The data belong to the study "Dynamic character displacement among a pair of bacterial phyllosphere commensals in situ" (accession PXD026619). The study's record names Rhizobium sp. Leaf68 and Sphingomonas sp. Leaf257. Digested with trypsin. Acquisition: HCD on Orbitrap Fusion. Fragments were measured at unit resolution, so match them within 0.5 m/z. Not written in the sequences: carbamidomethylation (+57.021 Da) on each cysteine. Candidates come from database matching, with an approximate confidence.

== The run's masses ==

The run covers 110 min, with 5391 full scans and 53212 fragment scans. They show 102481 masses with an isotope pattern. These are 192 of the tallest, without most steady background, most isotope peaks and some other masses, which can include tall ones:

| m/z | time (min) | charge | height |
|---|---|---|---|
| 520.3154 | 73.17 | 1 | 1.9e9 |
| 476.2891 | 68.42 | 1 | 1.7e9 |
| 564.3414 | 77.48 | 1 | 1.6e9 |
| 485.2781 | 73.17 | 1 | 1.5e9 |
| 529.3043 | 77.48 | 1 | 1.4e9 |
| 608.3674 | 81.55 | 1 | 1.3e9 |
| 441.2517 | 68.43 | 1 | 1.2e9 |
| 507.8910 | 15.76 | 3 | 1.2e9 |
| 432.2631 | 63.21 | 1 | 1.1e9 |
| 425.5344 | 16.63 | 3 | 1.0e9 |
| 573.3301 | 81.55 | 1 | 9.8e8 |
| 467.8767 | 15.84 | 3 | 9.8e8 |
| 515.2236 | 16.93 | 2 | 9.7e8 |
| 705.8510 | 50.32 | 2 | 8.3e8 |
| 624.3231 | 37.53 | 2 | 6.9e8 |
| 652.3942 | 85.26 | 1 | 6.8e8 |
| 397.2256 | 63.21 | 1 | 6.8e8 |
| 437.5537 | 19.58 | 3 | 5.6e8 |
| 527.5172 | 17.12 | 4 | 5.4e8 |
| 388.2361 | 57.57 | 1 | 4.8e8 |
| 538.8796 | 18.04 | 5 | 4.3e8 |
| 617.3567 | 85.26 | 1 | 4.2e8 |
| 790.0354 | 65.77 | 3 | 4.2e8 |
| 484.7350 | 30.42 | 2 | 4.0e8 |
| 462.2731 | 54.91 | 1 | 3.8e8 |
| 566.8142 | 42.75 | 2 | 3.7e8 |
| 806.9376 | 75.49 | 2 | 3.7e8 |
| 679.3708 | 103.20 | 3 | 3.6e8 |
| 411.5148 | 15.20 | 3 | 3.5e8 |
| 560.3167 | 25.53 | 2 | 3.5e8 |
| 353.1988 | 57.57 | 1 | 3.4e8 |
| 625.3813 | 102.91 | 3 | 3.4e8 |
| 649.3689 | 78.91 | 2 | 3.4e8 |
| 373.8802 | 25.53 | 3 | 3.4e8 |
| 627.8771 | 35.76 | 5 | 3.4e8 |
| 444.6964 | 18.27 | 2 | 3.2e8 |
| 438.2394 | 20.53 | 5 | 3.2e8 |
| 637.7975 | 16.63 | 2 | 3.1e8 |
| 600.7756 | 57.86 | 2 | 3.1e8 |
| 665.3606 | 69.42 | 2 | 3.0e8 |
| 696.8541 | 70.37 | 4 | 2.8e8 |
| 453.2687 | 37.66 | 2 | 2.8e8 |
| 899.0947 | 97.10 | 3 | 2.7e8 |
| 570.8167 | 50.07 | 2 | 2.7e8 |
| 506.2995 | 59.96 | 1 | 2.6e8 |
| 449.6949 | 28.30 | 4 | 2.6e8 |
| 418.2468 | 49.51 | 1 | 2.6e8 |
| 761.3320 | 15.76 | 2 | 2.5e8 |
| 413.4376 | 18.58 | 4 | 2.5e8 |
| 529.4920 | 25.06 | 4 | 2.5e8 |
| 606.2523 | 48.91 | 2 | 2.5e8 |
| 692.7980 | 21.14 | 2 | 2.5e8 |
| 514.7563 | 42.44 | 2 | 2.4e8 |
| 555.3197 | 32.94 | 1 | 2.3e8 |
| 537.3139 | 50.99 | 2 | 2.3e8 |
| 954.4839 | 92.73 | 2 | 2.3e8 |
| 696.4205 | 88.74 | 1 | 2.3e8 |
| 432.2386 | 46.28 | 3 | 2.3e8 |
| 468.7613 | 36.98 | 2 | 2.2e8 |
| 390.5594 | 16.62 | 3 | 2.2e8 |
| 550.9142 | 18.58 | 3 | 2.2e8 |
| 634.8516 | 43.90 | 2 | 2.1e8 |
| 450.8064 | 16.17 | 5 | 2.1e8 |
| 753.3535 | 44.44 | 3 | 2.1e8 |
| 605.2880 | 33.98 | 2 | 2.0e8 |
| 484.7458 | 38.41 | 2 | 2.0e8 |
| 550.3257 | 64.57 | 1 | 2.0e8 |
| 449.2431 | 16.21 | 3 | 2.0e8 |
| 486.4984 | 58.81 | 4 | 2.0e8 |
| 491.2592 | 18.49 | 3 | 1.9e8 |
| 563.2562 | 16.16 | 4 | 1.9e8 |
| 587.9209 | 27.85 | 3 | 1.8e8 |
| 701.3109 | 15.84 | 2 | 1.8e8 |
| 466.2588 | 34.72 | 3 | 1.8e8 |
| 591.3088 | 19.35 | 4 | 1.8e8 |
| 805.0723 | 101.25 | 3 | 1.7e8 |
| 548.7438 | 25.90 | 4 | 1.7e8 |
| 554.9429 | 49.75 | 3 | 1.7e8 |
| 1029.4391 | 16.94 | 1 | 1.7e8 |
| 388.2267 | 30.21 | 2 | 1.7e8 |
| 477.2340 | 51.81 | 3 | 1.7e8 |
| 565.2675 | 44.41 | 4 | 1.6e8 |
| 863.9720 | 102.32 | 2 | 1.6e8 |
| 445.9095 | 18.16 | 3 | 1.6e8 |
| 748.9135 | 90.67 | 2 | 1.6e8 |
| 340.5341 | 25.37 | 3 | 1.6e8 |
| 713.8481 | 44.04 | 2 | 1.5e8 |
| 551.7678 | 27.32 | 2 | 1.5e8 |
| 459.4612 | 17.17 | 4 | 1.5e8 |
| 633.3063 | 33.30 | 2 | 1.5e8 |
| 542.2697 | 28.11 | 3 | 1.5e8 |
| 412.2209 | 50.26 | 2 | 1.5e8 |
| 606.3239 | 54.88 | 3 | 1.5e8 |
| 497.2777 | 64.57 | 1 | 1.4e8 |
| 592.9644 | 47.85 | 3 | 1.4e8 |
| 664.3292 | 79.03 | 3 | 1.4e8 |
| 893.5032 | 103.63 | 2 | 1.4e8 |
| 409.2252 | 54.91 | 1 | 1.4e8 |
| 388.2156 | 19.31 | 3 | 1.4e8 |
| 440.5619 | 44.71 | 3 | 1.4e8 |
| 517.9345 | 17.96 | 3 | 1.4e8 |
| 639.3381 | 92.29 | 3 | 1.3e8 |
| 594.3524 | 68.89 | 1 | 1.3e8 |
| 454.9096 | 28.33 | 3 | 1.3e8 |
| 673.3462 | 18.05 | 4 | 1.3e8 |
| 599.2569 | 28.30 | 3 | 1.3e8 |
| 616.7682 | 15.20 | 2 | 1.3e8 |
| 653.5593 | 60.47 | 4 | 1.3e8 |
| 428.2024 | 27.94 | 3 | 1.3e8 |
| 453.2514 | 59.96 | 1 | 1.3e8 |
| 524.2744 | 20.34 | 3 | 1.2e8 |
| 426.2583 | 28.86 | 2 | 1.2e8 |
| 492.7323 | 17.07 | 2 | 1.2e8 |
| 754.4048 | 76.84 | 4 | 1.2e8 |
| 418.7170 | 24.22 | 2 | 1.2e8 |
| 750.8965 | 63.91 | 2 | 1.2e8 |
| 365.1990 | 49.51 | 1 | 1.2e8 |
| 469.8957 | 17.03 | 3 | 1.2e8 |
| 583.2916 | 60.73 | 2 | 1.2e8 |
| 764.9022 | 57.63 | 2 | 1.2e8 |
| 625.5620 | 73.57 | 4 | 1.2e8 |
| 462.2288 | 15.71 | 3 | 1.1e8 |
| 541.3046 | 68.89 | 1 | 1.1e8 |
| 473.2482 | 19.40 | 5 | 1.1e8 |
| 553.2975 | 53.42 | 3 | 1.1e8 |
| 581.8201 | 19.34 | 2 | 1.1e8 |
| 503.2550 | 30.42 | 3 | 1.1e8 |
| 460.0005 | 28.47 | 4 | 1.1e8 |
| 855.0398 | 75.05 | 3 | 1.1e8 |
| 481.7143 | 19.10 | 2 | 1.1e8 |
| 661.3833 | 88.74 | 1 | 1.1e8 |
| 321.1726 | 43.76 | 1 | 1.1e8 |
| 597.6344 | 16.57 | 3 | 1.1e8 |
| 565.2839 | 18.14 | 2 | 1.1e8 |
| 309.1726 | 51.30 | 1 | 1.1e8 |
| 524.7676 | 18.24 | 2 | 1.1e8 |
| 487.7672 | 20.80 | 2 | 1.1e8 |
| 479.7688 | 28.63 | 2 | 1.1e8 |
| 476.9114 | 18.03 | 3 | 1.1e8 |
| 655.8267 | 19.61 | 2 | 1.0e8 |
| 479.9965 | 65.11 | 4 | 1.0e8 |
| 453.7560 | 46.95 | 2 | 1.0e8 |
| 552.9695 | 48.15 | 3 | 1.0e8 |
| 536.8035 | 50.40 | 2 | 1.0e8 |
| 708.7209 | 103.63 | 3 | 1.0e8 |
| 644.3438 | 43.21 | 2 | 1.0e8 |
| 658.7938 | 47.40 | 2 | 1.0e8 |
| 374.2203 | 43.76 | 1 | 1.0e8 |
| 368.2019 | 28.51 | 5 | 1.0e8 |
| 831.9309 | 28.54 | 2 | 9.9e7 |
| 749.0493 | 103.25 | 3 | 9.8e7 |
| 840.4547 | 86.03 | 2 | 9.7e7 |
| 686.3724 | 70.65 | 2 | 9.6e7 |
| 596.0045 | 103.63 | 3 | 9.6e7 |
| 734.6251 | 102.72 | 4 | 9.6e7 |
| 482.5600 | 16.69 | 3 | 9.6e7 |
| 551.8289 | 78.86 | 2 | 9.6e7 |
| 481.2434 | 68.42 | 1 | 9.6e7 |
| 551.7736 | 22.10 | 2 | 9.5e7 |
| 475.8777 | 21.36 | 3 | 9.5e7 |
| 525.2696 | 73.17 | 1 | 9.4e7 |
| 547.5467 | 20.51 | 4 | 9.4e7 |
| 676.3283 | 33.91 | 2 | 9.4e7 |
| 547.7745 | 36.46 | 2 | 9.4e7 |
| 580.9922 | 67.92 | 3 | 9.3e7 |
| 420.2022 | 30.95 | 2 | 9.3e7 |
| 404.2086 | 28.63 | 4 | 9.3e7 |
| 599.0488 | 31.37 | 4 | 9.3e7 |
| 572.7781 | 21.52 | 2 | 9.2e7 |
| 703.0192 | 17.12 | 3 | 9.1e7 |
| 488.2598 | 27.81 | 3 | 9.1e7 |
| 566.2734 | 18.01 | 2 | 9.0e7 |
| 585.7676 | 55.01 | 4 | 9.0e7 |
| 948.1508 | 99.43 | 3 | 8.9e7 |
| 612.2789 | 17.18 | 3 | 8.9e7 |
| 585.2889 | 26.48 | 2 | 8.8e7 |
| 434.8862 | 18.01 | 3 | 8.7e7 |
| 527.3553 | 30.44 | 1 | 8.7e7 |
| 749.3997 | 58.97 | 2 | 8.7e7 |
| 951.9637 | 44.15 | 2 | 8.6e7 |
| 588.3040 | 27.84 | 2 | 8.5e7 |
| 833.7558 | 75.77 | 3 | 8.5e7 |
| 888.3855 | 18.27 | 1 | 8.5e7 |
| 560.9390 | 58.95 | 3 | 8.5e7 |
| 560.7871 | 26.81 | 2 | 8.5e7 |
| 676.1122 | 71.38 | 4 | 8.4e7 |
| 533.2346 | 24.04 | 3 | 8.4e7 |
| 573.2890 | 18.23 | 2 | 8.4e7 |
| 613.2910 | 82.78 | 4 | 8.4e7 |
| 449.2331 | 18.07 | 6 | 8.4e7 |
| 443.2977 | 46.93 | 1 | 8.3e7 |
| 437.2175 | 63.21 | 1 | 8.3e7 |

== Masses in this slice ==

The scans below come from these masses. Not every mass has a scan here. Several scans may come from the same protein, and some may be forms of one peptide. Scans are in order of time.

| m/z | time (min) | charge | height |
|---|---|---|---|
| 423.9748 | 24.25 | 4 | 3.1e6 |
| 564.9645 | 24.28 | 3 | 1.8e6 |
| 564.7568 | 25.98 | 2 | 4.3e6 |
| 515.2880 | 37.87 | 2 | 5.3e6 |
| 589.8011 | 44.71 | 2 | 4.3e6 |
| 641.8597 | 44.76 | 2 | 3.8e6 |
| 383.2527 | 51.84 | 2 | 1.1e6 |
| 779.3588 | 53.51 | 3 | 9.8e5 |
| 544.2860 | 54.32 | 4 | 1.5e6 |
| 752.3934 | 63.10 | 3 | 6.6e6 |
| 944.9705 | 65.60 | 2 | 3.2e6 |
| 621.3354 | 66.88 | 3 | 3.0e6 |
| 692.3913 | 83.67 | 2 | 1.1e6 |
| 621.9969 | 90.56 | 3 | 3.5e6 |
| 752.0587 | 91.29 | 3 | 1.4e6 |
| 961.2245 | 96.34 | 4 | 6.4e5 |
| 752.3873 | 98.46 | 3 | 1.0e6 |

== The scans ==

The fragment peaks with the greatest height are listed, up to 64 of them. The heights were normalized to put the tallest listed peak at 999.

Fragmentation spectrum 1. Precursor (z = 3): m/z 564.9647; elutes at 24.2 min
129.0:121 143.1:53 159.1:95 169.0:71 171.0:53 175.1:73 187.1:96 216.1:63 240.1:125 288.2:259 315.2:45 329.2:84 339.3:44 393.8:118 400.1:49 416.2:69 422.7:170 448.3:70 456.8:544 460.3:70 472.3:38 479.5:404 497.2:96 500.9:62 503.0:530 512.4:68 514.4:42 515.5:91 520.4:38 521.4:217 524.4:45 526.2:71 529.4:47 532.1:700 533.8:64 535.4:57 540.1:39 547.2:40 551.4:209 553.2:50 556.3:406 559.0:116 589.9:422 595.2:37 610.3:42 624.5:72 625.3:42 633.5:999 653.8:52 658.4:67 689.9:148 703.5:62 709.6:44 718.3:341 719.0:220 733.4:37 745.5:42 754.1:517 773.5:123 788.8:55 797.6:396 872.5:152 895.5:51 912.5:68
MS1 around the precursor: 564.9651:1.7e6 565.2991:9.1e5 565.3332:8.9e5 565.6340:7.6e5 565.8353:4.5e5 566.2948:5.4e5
Annotated peaks:
175.1  y1 +R
288.2  y2 +L
912.5  y9
456.8  y9(2+)
521.4  y10(2+) +E
589.9  y11(2+) +H
393.8  y11(3+)
633.5  y12(2+) +S
422.7  y12(3+)
689.9  y13(2+) +L
718.3  y14(2+) +G
479.5  y14(3+)
754.1  y15(2+) +A
503.0  y15(3+)
797.6  y16(2+) +S
532.1  y16(3+)
187.1  b2 +VS
315.2  b4 +AG
515.5  b6 +LS
703.5  b15(2+)
169.0  b2-H2O
240.1  b3-H2O
159.1  a2
559.0  precursor-H2O(3+)
Best match: VSAGLSHEPGGGRAELR
Estimated confidence: confident

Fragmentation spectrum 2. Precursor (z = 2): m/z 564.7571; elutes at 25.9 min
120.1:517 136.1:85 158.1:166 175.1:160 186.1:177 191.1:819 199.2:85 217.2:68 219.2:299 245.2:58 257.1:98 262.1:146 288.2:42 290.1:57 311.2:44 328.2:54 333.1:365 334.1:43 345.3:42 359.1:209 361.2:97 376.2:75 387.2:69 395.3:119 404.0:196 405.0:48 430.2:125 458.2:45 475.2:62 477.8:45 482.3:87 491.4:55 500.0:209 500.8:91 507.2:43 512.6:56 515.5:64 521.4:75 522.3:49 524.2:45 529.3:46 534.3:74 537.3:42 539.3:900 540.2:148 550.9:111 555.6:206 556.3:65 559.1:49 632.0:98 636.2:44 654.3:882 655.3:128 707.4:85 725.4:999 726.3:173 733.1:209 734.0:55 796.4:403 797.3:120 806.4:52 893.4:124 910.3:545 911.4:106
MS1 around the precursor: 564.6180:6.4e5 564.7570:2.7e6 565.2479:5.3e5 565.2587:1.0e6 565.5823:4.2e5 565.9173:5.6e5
Annotated peaks:
175.1  y1 +R
395.3  y3 +GY
482.3  y4 +S
539.3  y5 +G
654.3  y6 +D
725.4  y7 +A
796.4  y8 +A
910.3  y9 +N
529.3  y10(2+) +F
219.2  b2 +AF
333.1  b3 +N
475.2  b5 +AA
158.1  y1-NH3
636.2  y6-H2O
707.4  y7-H2O
893.4  y9-NH3
387.2  b4-NH3
458.2  b5-NH3
191.1  a2
376.2  a4
555.6  precursor-H2O(2+)
120.1  imm. F
136.1  imm. Y
540.2  y5+i
655.3  y6+i
726.3  y7+i
797.3  y8+i
911.4  y9+i
Best match: AFNAADGSGYR
Estimated confidence: confident

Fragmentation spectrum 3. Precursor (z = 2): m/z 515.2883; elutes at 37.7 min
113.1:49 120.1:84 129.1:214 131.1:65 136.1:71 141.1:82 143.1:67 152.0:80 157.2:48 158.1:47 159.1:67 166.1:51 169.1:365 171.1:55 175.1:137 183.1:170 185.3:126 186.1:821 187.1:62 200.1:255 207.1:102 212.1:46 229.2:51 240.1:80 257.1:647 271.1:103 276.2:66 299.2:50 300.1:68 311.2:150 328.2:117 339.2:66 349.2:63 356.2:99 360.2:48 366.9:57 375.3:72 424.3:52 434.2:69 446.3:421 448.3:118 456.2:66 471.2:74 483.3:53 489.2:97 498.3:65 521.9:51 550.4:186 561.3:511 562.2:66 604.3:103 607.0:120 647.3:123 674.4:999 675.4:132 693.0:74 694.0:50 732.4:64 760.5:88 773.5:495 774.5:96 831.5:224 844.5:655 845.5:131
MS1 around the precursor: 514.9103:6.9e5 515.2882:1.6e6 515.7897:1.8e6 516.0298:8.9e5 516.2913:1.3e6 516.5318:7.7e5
Annotated peaks:
175.1  y1 +R
276.2  y2 +T
375.3  y3 +V
446.3  y4 +A
561.3  y5 +D
674.4  y6 +I
773.5  y7 +V
844.5  y8 +A
186.1  b2 +GQ
257.1  b3 +A
356.2  b4 +V
157.2  y1-H2O
169.1  b2-NH3
240.1  b3-NH3
339.2  b4-NH3
229.2  a3
328.2  a4
562.2  y5+i
675.4  y6+i
774.5  y7+i
845.5  y8+i
Best match: GQAVIDAVTR
Estimated confidence: confident

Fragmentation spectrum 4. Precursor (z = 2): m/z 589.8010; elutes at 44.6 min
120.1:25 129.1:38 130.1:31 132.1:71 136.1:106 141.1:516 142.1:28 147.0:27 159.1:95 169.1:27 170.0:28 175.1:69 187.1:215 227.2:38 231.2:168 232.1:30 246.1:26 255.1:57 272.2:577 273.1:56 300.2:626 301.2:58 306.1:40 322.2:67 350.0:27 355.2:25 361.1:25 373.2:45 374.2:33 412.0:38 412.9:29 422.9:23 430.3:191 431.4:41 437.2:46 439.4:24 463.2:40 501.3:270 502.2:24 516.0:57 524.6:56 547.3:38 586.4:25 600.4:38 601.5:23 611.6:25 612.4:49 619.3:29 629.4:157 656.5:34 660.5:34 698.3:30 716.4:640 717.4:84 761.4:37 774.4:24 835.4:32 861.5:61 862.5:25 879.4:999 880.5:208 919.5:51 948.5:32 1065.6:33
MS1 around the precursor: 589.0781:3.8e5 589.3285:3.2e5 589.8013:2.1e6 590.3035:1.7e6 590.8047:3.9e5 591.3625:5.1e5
Annotated peaks:
175.1  y1 +R
373.2  y3 +TP
430.3  y4 +G
501.3  y5 +A
629.4  y6 +Q
716.4  y7 +S
879.4  y8 +Y
1065.6  y9 +W
300.2  b2 +LW
463.2  b3 +Y
255.1  y2-NH3
355.2  y3-H2O
612.4  y6-NH3
698.3  y7-H2O
861.5  y8-H2O
272.2  y2 or a2
136.1  imm. Y
159.1  imm. W
431.4  y4+i
502.2  y5+i
717.4  y7+i
880.5  y8+i
Best match: LWYSQAGTPR
Estimated confidence: confident

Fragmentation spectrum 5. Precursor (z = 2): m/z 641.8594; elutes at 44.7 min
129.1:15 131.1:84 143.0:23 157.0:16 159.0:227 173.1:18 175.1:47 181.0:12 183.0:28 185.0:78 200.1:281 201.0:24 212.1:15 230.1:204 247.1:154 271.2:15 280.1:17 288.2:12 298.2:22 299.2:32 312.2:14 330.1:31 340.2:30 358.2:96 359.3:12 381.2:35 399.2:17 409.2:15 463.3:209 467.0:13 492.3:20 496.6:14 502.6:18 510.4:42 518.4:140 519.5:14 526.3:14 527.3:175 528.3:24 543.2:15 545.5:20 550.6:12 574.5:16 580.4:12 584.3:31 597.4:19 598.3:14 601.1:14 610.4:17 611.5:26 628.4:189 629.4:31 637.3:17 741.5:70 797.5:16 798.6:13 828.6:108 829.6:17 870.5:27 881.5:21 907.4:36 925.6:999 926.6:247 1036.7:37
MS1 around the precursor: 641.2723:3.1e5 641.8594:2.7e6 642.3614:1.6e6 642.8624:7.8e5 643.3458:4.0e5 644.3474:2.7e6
Annotated peaks:
175.1  y1 +R
527.3  y5
628.4  y6 +T
741.5  y7 +I
828.6  y8 +S
925.6  y9 +P
463.3  y9(2+)
159.0  b2 +SA
230.1  b3 +A
358.2  b4 +Q
510.4  y5-NH3
1036.7  y10-NH3
518.4  y10-H2O(2+)
340.2  b4-H2O
131.1  a2
330.1  a4
528.3  y5+i
629.4  y6+i
829.6  y8+i
926.6  y9+i
Best match: SAAQPSITPAAIR
Estimated confidence: confident

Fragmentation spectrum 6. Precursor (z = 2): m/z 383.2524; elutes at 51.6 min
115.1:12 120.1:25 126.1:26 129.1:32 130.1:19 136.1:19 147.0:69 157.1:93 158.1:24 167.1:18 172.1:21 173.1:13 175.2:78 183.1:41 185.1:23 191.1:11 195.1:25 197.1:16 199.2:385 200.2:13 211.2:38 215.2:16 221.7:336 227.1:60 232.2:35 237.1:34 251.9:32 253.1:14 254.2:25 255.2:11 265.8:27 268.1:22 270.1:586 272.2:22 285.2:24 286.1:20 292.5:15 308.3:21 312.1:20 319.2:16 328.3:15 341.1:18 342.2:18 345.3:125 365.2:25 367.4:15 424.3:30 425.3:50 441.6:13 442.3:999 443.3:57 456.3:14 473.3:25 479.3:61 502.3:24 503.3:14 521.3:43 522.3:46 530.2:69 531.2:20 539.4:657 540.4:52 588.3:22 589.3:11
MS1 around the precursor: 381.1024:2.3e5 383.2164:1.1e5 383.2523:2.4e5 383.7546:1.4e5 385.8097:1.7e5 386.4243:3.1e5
Annotated peaks:
175.2  y1 +R
232.2  y2 +G
345.3  y3 +L
442.3  y4 +P
221.7  y4(2+)
539.4  y5 +P
270.1  y5(2+)
227.1  b2 +LL
157.1  y1-H2O
425.3  y4-NH3
522.3  y5-NH3
199.2  a2
443.3  y4+i
540.4  y5+i
Best match: LLPPLGR
Estimated confidence: confident

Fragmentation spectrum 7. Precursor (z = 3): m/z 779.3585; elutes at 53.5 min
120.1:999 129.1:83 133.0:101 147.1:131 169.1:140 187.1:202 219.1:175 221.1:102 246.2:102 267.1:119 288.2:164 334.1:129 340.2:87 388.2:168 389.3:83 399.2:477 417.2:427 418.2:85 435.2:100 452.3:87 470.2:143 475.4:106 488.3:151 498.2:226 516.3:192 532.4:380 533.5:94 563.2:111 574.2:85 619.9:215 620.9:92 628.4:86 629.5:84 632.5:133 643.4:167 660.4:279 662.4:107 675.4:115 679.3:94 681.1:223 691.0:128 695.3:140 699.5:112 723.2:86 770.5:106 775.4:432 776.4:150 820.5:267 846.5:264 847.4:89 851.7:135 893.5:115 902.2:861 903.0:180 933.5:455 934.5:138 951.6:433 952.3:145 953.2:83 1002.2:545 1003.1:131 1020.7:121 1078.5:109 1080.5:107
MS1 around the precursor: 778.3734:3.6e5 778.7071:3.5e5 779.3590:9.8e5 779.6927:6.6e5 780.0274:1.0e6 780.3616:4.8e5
Annotated peaks:
147.1  y1 +K
246.2  y2 +V
388.2  y4 +AA
475.4  y5 +S
532.4  y6 +G
660.4  y7 +Q
775.4  y8 +D
846.5  y9 +A
933.5  y10 +S
1080.5  y11 +F
820.5  y15(2+)
902.2  y16(2+) +Y
951.6  y17(2+) +V
1002.2  y18(2+) +T
187.1  b2 +EG
334.1  b3 +F
435.2  b4 +T
129.1  y1-H2O
643.4  y7-NH3
169.1  b2-H2O
417.2  b4-H2O
516.3  b5-H2O
679.3  b6-H2O
619.9  b10-H2O(2+)
120.1  imm. F
418.2  b4-H2O+i
533.5  y6+i
776.4  y8+i
847.4  y9+i
934.5  y10+i
Best match: EGFTVYRDQCFSADQGSAAVK
Estimated confidence: confident

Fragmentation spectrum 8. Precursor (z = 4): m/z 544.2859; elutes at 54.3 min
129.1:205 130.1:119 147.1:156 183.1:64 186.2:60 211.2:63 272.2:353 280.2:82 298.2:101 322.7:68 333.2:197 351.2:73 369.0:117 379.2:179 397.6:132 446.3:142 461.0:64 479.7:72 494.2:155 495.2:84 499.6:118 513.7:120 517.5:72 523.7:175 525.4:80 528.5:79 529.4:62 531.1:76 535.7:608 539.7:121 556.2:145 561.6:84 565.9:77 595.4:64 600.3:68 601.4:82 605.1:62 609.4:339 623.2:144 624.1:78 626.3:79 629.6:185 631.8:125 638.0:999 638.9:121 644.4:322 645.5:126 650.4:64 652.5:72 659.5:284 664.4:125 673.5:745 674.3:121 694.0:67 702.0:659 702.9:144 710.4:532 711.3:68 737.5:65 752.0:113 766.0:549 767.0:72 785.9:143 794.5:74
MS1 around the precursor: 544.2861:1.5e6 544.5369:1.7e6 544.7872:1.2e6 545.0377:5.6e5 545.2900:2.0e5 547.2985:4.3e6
Annotated peaks:
147.1  y1 +K
333.2  y3 +SV
446.3  y4 +L
272.2  y5(2+) +P
644.4  y6 +T
322.7  y6(2+)
379.2  b4
494.2  b5 +D
623.2  b6 +E
609.4  b11(2+)
638.0  b12(2+) +G
673.5  b13(2+) +A
702.0  b14(2+) +G
766.0  b15(2+) +Q
129.1  y1-H2O
626.3  y6-H2O
600.3  b11-H2O(2+)
664.4  b13-H2O(2+)
351.2  a4
624.1  b6+i
645.5  y6+i
Best match: SGPHDEPLRLDGAGQTPLSVK
Estimated confidence: confident

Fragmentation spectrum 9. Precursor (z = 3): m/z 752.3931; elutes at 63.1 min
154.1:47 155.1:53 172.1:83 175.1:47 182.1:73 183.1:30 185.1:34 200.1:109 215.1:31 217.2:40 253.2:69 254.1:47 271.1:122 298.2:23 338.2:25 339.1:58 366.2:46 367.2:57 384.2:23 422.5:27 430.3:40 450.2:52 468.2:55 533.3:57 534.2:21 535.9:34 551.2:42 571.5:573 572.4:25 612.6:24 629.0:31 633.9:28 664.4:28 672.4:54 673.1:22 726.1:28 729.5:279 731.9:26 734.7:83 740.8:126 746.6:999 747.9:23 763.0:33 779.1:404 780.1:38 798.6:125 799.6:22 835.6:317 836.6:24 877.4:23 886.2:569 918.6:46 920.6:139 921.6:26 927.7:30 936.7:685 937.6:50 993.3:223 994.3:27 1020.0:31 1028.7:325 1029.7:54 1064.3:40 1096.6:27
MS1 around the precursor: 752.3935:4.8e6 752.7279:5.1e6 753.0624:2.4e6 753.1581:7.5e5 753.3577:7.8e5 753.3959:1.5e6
Annotated peaks:
175.1  y1 +R
430.3  y4 +ALA
571.5  y10(2+)
629.0  y11(2+) +D
672.4  y12(2+) +S
729.5  y13(2+) +N
779.1  y14(2+) +V
835.6  y15(2+) +L
886.2  y16(2+) +T
936.7  y17(2+) +T
993.3  y18(2+) +L
1028.7  y19(2+) +A
1064.3  y20(2+) +A
200.1  b2 +QA
271.1  b3 +A
384.2  b4 +L
798.6  b8
182.1  b2-H2O
253.2  b3-H2O
366.2  b4-H2O
367.2  b4-NH3
468.2  b5-NH3
1096.6  b11-H2O
172.1  a2
746.6  precursor-H2O(3+)
799.6  b8+i
Best match: QAALTTLVNSDAPEREEALAR
Estimated confidence: confident

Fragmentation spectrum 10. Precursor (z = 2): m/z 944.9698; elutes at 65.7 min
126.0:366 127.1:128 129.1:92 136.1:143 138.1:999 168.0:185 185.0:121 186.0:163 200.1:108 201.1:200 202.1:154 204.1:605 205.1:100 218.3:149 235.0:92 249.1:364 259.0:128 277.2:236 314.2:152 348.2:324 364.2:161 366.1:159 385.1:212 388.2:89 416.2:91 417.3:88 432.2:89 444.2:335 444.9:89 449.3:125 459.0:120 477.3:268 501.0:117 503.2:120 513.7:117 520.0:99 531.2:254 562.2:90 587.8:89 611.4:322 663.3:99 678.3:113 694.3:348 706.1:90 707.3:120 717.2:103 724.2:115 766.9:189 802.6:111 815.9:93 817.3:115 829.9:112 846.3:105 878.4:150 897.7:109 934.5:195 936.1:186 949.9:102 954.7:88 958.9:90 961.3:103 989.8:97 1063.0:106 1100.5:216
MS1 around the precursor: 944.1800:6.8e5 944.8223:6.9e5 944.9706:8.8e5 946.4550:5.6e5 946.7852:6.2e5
Annotated peaks:
218.3  y2 +AK
444.2  y4 +PE
531.2  y5 +S
694.3  y6 +Y
1100.5  y10
277.2  b2 +LY
348.2  b3 +A
477.3  b4 +E
846.3  b8
129.1  y1-H2O
200.1  y2-H2O
201.1  y2-NH3
249.1  a2
449.3  a4
562.2  a5
936.1  precursor-H2O(2+)
136.1  imm. Y
Best match: LYAELAQGSYVYSPEAK
Estimated confidence: probable

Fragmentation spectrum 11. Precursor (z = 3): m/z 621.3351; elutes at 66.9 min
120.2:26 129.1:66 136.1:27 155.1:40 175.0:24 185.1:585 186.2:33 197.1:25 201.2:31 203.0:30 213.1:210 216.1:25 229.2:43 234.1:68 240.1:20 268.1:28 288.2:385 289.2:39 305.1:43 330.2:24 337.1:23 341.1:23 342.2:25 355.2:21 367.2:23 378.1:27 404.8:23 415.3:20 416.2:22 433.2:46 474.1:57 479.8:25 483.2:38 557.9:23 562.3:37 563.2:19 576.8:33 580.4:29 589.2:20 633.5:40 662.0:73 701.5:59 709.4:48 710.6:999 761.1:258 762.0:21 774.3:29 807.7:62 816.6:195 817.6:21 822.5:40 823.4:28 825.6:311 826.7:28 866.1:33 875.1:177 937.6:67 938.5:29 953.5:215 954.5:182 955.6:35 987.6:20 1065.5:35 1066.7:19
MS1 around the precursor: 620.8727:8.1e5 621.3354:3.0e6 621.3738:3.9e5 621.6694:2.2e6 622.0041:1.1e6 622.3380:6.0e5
Annotated peaks:
234.1  y2 +SK
305.1  y3 +A
433.2  y4 +Q
562.3  y5 +E
709.4  y6 +F
822.5  y7 +L
937.6  y8 +D
1065.5  y9 +K
576.8  y10(2+) +S
633.5  y11(2+) +L
662.0  y12(2+) +G
710.6  y13(2+) +P
761.1  y14(2+) +T
825.6  y15(2+) +E
875.1  y16(2+) +V
213.1  b2 +IV
342.2  b3 +E
129.1  y1-H2O
216.1  y2-H2O
288.2  y3-NH3
416.2  y4-NH3
816.6  y15-H2O(2+)
185.1  a2
120.2  imm. F
938.5  y8+i
1066.7  y9+i
Best match: IVETPGLSKDLFEQASK
Estimated confidence: confident

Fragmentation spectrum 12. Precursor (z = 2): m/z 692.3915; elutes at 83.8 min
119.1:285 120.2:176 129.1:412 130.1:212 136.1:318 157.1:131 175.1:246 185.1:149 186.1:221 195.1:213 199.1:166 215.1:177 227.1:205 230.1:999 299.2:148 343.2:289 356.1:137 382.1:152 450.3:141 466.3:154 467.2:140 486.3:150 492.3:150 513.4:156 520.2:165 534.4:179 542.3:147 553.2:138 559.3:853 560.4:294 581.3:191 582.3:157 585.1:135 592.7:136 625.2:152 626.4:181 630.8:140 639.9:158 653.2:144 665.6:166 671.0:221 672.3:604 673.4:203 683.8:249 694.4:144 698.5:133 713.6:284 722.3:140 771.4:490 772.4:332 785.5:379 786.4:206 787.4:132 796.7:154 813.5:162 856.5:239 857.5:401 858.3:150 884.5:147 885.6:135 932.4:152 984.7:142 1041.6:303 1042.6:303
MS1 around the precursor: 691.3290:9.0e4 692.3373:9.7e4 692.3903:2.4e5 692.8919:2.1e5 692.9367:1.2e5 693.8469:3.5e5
Annotated peaks:
175.1  y1 +R
559.3  y4 +PTW
672.3  y5 +L
785.5  y6 +L
856.5  y7 +A
984.7  y8 +Q
1041.6  y9 +G
230.1  b2 +TQ
343.2  b3 +L
157.1  y1-H2O
542.3  y4-NH3
382.1  b4-H2O
581.3  b6-H2O
694.4  b7-H2O
560.4  y4+i
673.4  y5+i
786.4  y6+i
Best match: TQLGQALLPTWR
Estimated confidence: confident

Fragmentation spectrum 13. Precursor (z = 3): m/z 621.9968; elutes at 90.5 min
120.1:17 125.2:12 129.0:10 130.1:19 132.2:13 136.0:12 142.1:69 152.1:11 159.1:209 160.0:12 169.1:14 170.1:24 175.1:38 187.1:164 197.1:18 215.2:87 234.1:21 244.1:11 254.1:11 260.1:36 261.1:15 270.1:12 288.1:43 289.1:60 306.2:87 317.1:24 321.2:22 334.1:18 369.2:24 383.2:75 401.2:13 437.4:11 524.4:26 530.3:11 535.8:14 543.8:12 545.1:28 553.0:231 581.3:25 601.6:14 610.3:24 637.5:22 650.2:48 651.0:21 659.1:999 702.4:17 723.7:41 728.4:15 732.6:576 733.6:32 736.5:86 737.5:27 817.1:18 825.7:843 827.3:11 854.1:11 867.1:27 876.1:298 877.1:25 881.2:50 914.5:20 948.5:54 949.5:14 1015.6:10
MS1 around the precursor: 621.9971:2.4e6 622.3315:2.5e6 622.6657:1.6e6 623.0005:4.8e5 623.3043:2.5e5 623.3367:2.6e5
Annotated peaks:
175.1  y1 +R
524.4  y4 +SVY
637.5  y5 +L
736.5  y6 +V
948.5  y8 +PD
553.0  y9(2+) +R
610.3  y10(2+) +D
659.1  y11(2+) +P
732.6  y12(2+) +F
825.7  y13(2+) +W
876.1  y14(2+) +T
215.2  b2 +IT
321.2  y2-NH3
867.1  y14-H2O(2+)
383.2  b3-H2O
187.1  a2
159.1  imm. W
737.5  y6+i
949.5  y8+i
Best match: ITWFPDRPDVLSVYR
Estimated confidence: confident

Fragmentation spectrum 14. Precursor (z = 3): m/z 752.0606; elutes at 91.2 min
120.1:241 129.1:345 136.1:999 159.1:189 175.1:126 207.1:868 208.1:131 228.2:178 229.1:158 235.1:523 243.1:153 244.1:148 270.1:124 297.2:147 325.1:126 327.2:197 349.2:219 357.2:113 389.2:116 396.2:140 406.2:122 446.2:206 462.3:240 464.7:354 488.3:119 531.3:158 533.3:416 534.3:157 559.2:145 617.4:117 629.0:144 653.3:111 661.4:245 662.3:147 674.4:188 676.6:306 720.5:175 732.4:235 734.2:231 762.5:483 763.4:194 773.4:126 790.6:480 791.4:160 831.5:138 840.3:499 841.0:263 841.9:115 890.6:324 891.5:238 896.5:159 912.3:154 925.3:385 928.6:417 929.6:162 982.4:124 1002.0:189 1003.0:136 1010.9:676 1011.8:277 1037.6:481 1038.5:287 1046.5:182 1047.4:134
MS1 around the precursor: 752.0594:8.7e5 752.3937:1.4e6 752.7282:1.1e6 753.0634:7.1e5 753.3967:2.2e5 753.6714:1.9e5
Annotated peaks:
175.1  y1 +R
349.2  y3 +SS
462.3  y4 +L
533.3  y5 +A
661.4  y6 +Q
762.5  y7 +T
890.6  y8 +Q
1037.6  y9 +F
676.6  y11(2+) +KW
734.2  y12(2+) +D
790.6  y13(2+) +L
840.3  y14(2+) +V
896.5  y15(2+) +L
925.3  y16(2+) +G
982.4  y17(2+) +N
1010.9  y18(2+) +G
235.1  b2 +YA
406.2  b4 +GN
389.2  b4-NH3
446.2  b5-NH3
559.2  b6-NH3
207.1  a2
120.1  imm. F
136.1  imm. Y
159.1  imm. W
534.3  y5+i
763.4  y7+i
891.5  y8+i
1038.5  y9+i
Best match: YAGNGLVLDKWFQTQALSSR
Estimated confidence: confident

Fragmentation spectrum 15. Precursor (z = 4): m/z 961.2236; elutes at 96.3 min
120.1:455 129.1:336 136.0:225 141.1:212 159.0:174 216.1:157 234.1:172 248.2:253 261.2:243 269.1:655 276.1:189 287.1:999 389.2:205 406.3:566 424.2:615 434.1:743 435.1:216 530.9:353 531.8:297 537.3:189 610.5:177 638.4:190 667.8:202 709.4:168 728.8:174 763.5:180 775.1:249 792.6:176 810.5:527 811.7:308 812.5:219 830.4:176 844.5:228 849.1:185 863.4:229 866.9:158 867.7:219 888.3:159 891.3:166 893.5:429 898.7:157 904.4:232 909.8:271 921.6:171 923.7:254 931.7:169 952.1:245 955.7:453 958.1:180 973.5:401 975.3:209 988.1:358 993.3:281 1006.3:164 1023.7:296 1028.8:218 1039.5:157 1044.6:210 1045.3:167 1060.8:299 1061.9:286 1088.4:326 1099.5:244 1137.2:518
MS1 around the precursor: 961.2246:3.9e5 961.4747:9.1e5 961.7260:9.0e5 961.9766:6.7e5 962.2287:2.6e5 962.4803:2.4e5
Annotated peaks:
261.2  y2 +NK
424.2  y3 +Y
537.3  y4 +I
638.4  y5 +T
709.4  y6 +A
810.5  y7 +T
973.5  y8 +Y
1028.8  y17(2+)
975.3  y25(3+)
1137.2  y30(3+)
159.0  b2 +AS
287.1  b3 +Q
434.1  b4 +F
775.1  b7 +PED
1045.3  b28(3+)
129.1  y1-H2O
141.1  b2-H2O
891.3  a9
269.1  b3-H2O or y4(2+)
120.1  imm. F
136.0  imm. Y
435.1  b4+i
811.7  y7+i
Best match: ASQFPEDSGPLAHPVRPESYIEISNFYTATIYNK
Estimated confidence: probable

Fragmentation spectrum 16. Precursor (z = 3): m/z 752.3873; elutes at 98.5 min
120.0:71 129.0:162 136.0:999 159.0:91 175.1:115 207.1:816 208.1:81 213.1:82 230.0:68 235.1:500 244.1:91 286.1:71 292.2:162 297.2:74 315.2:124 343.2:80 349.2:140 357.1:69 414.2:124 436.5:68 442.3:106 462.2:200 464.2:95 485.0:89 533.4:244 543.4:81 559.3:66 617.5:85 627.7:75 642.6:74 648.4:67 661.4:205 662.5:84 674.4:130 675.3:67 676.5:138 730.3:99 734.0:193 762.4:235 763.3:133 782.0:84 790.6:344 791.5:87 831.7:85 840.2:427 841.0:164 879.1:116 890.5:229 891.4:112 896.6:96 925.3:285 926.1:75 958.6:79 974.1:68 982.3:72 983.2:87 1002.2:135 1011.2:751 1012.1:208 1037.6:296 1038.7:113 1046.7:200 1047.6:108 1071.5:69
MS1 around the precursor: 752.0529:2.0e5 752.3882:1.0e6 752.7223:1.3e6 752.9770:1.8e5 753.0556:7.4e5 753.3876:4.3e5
Against scan 14, the neutral mass is about 0.98 Da heavier. Shared peaks include that scan's y9, y11(2+), y12(2+), y13(2+), y14(2+), y15(2+), y16(2+) and y18(2+).
Annotated peaks:
349.2  y3 +SSR
462.2  y4 +L
533.4  y5 +A
661.4  y6 +Q
762.4  y7 +T
890.5  y8 +Q
1037.6  y9 +F
676.5  y11(2+) +KW
734.0  y12(2+) +D
790.6  y13(2+) +L
840.2  y14(2+) +V
896.6  y15(2+) +L
925.3  y16(2+) +G
1011.2  y18(2+) +GN[+0.9840]
1046.7  y19(2+) +A
235.1  b2 +YA
292.2  b3 +G
464.2  b5 +N[+0.9840]G
244.1  y2-H2O
1002.2  y18-H2O(2+)
559.3  b6-H2O
207.1  a2
648.4  a7
175.1  y1 or y3(2+)
674.4  b12-H2O(2+) or y18(3+)
120.0  imm. F
136.0  imm. Y
159.0  imm. W
662.5  y6+i
763.3  y7+i
891.4  y8+i
1038.7  y9+i
Best match: YAGN[+0.9840]GLVLDKWFQTQALSSR
Estimated confidence: probable

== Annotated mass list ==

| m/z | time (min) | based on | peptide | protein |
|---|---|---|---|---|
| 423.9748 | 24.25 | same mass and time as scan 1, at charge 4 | VSAGLSHEPGGGRAELR | pepN (or a close relative) |
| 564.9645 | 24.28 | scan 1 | VSAGLSHEPGGGRAELR | pepN (or a close relative) |
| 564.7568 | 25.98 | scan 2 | AFNAADGSGYR | pepN |
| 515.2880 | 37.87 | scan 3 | GQAVIDAVTR | pepN |
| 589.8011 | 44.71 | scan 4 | LWYSQAGTPR | a variant or close relative of pepN |
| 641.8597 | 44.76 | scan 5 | SAAQPSITPAAIR | pepN |
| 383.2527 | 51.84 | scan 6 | LLPPLGR | pepN |
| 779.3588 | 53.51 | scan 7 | EGFTVYRDQCFSADQGSAAVK | pepN |
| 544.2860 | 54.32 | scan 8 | SGPHDEPLRLDGAGQTPLSVK | pepN |
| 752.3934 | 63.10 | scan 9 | QAALTTLVNSDAPEREEALAR | a variant or close relative of pepN |
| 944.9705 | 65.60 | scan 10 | LYAELAQGSYVYSPEAK | pepN |
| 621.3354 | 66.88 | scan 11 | IVETPGLSKDLFEQASK | pepN |
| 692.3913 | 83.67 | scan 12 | TQLGQALLPTWR | pepN |
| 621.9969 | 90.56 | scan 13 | ITWFPDRPDVLSVYR | pepN |
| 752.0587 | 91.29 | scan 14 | YAGNGLVLDKWFQTQALSSR | pepN |
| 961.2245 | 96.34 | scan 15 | ASQFPEDSGPLAHPVRPESYIEISNFYTATIYNK | pepN |
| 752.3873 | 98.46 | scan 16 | YAGN[+0.9840]GLVLDKWFQTQALSSR | pepN |

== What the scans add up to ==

- Scans 1, 2, 3, 4, 5, 6, 7, 8, 9, 10, 11, 12, 13, 14, 15 and 16: 15 peptides of Aminopeptidase N (pepN, A0ABU5LS75, Sphingomonas sanguinis) or of its close relatives.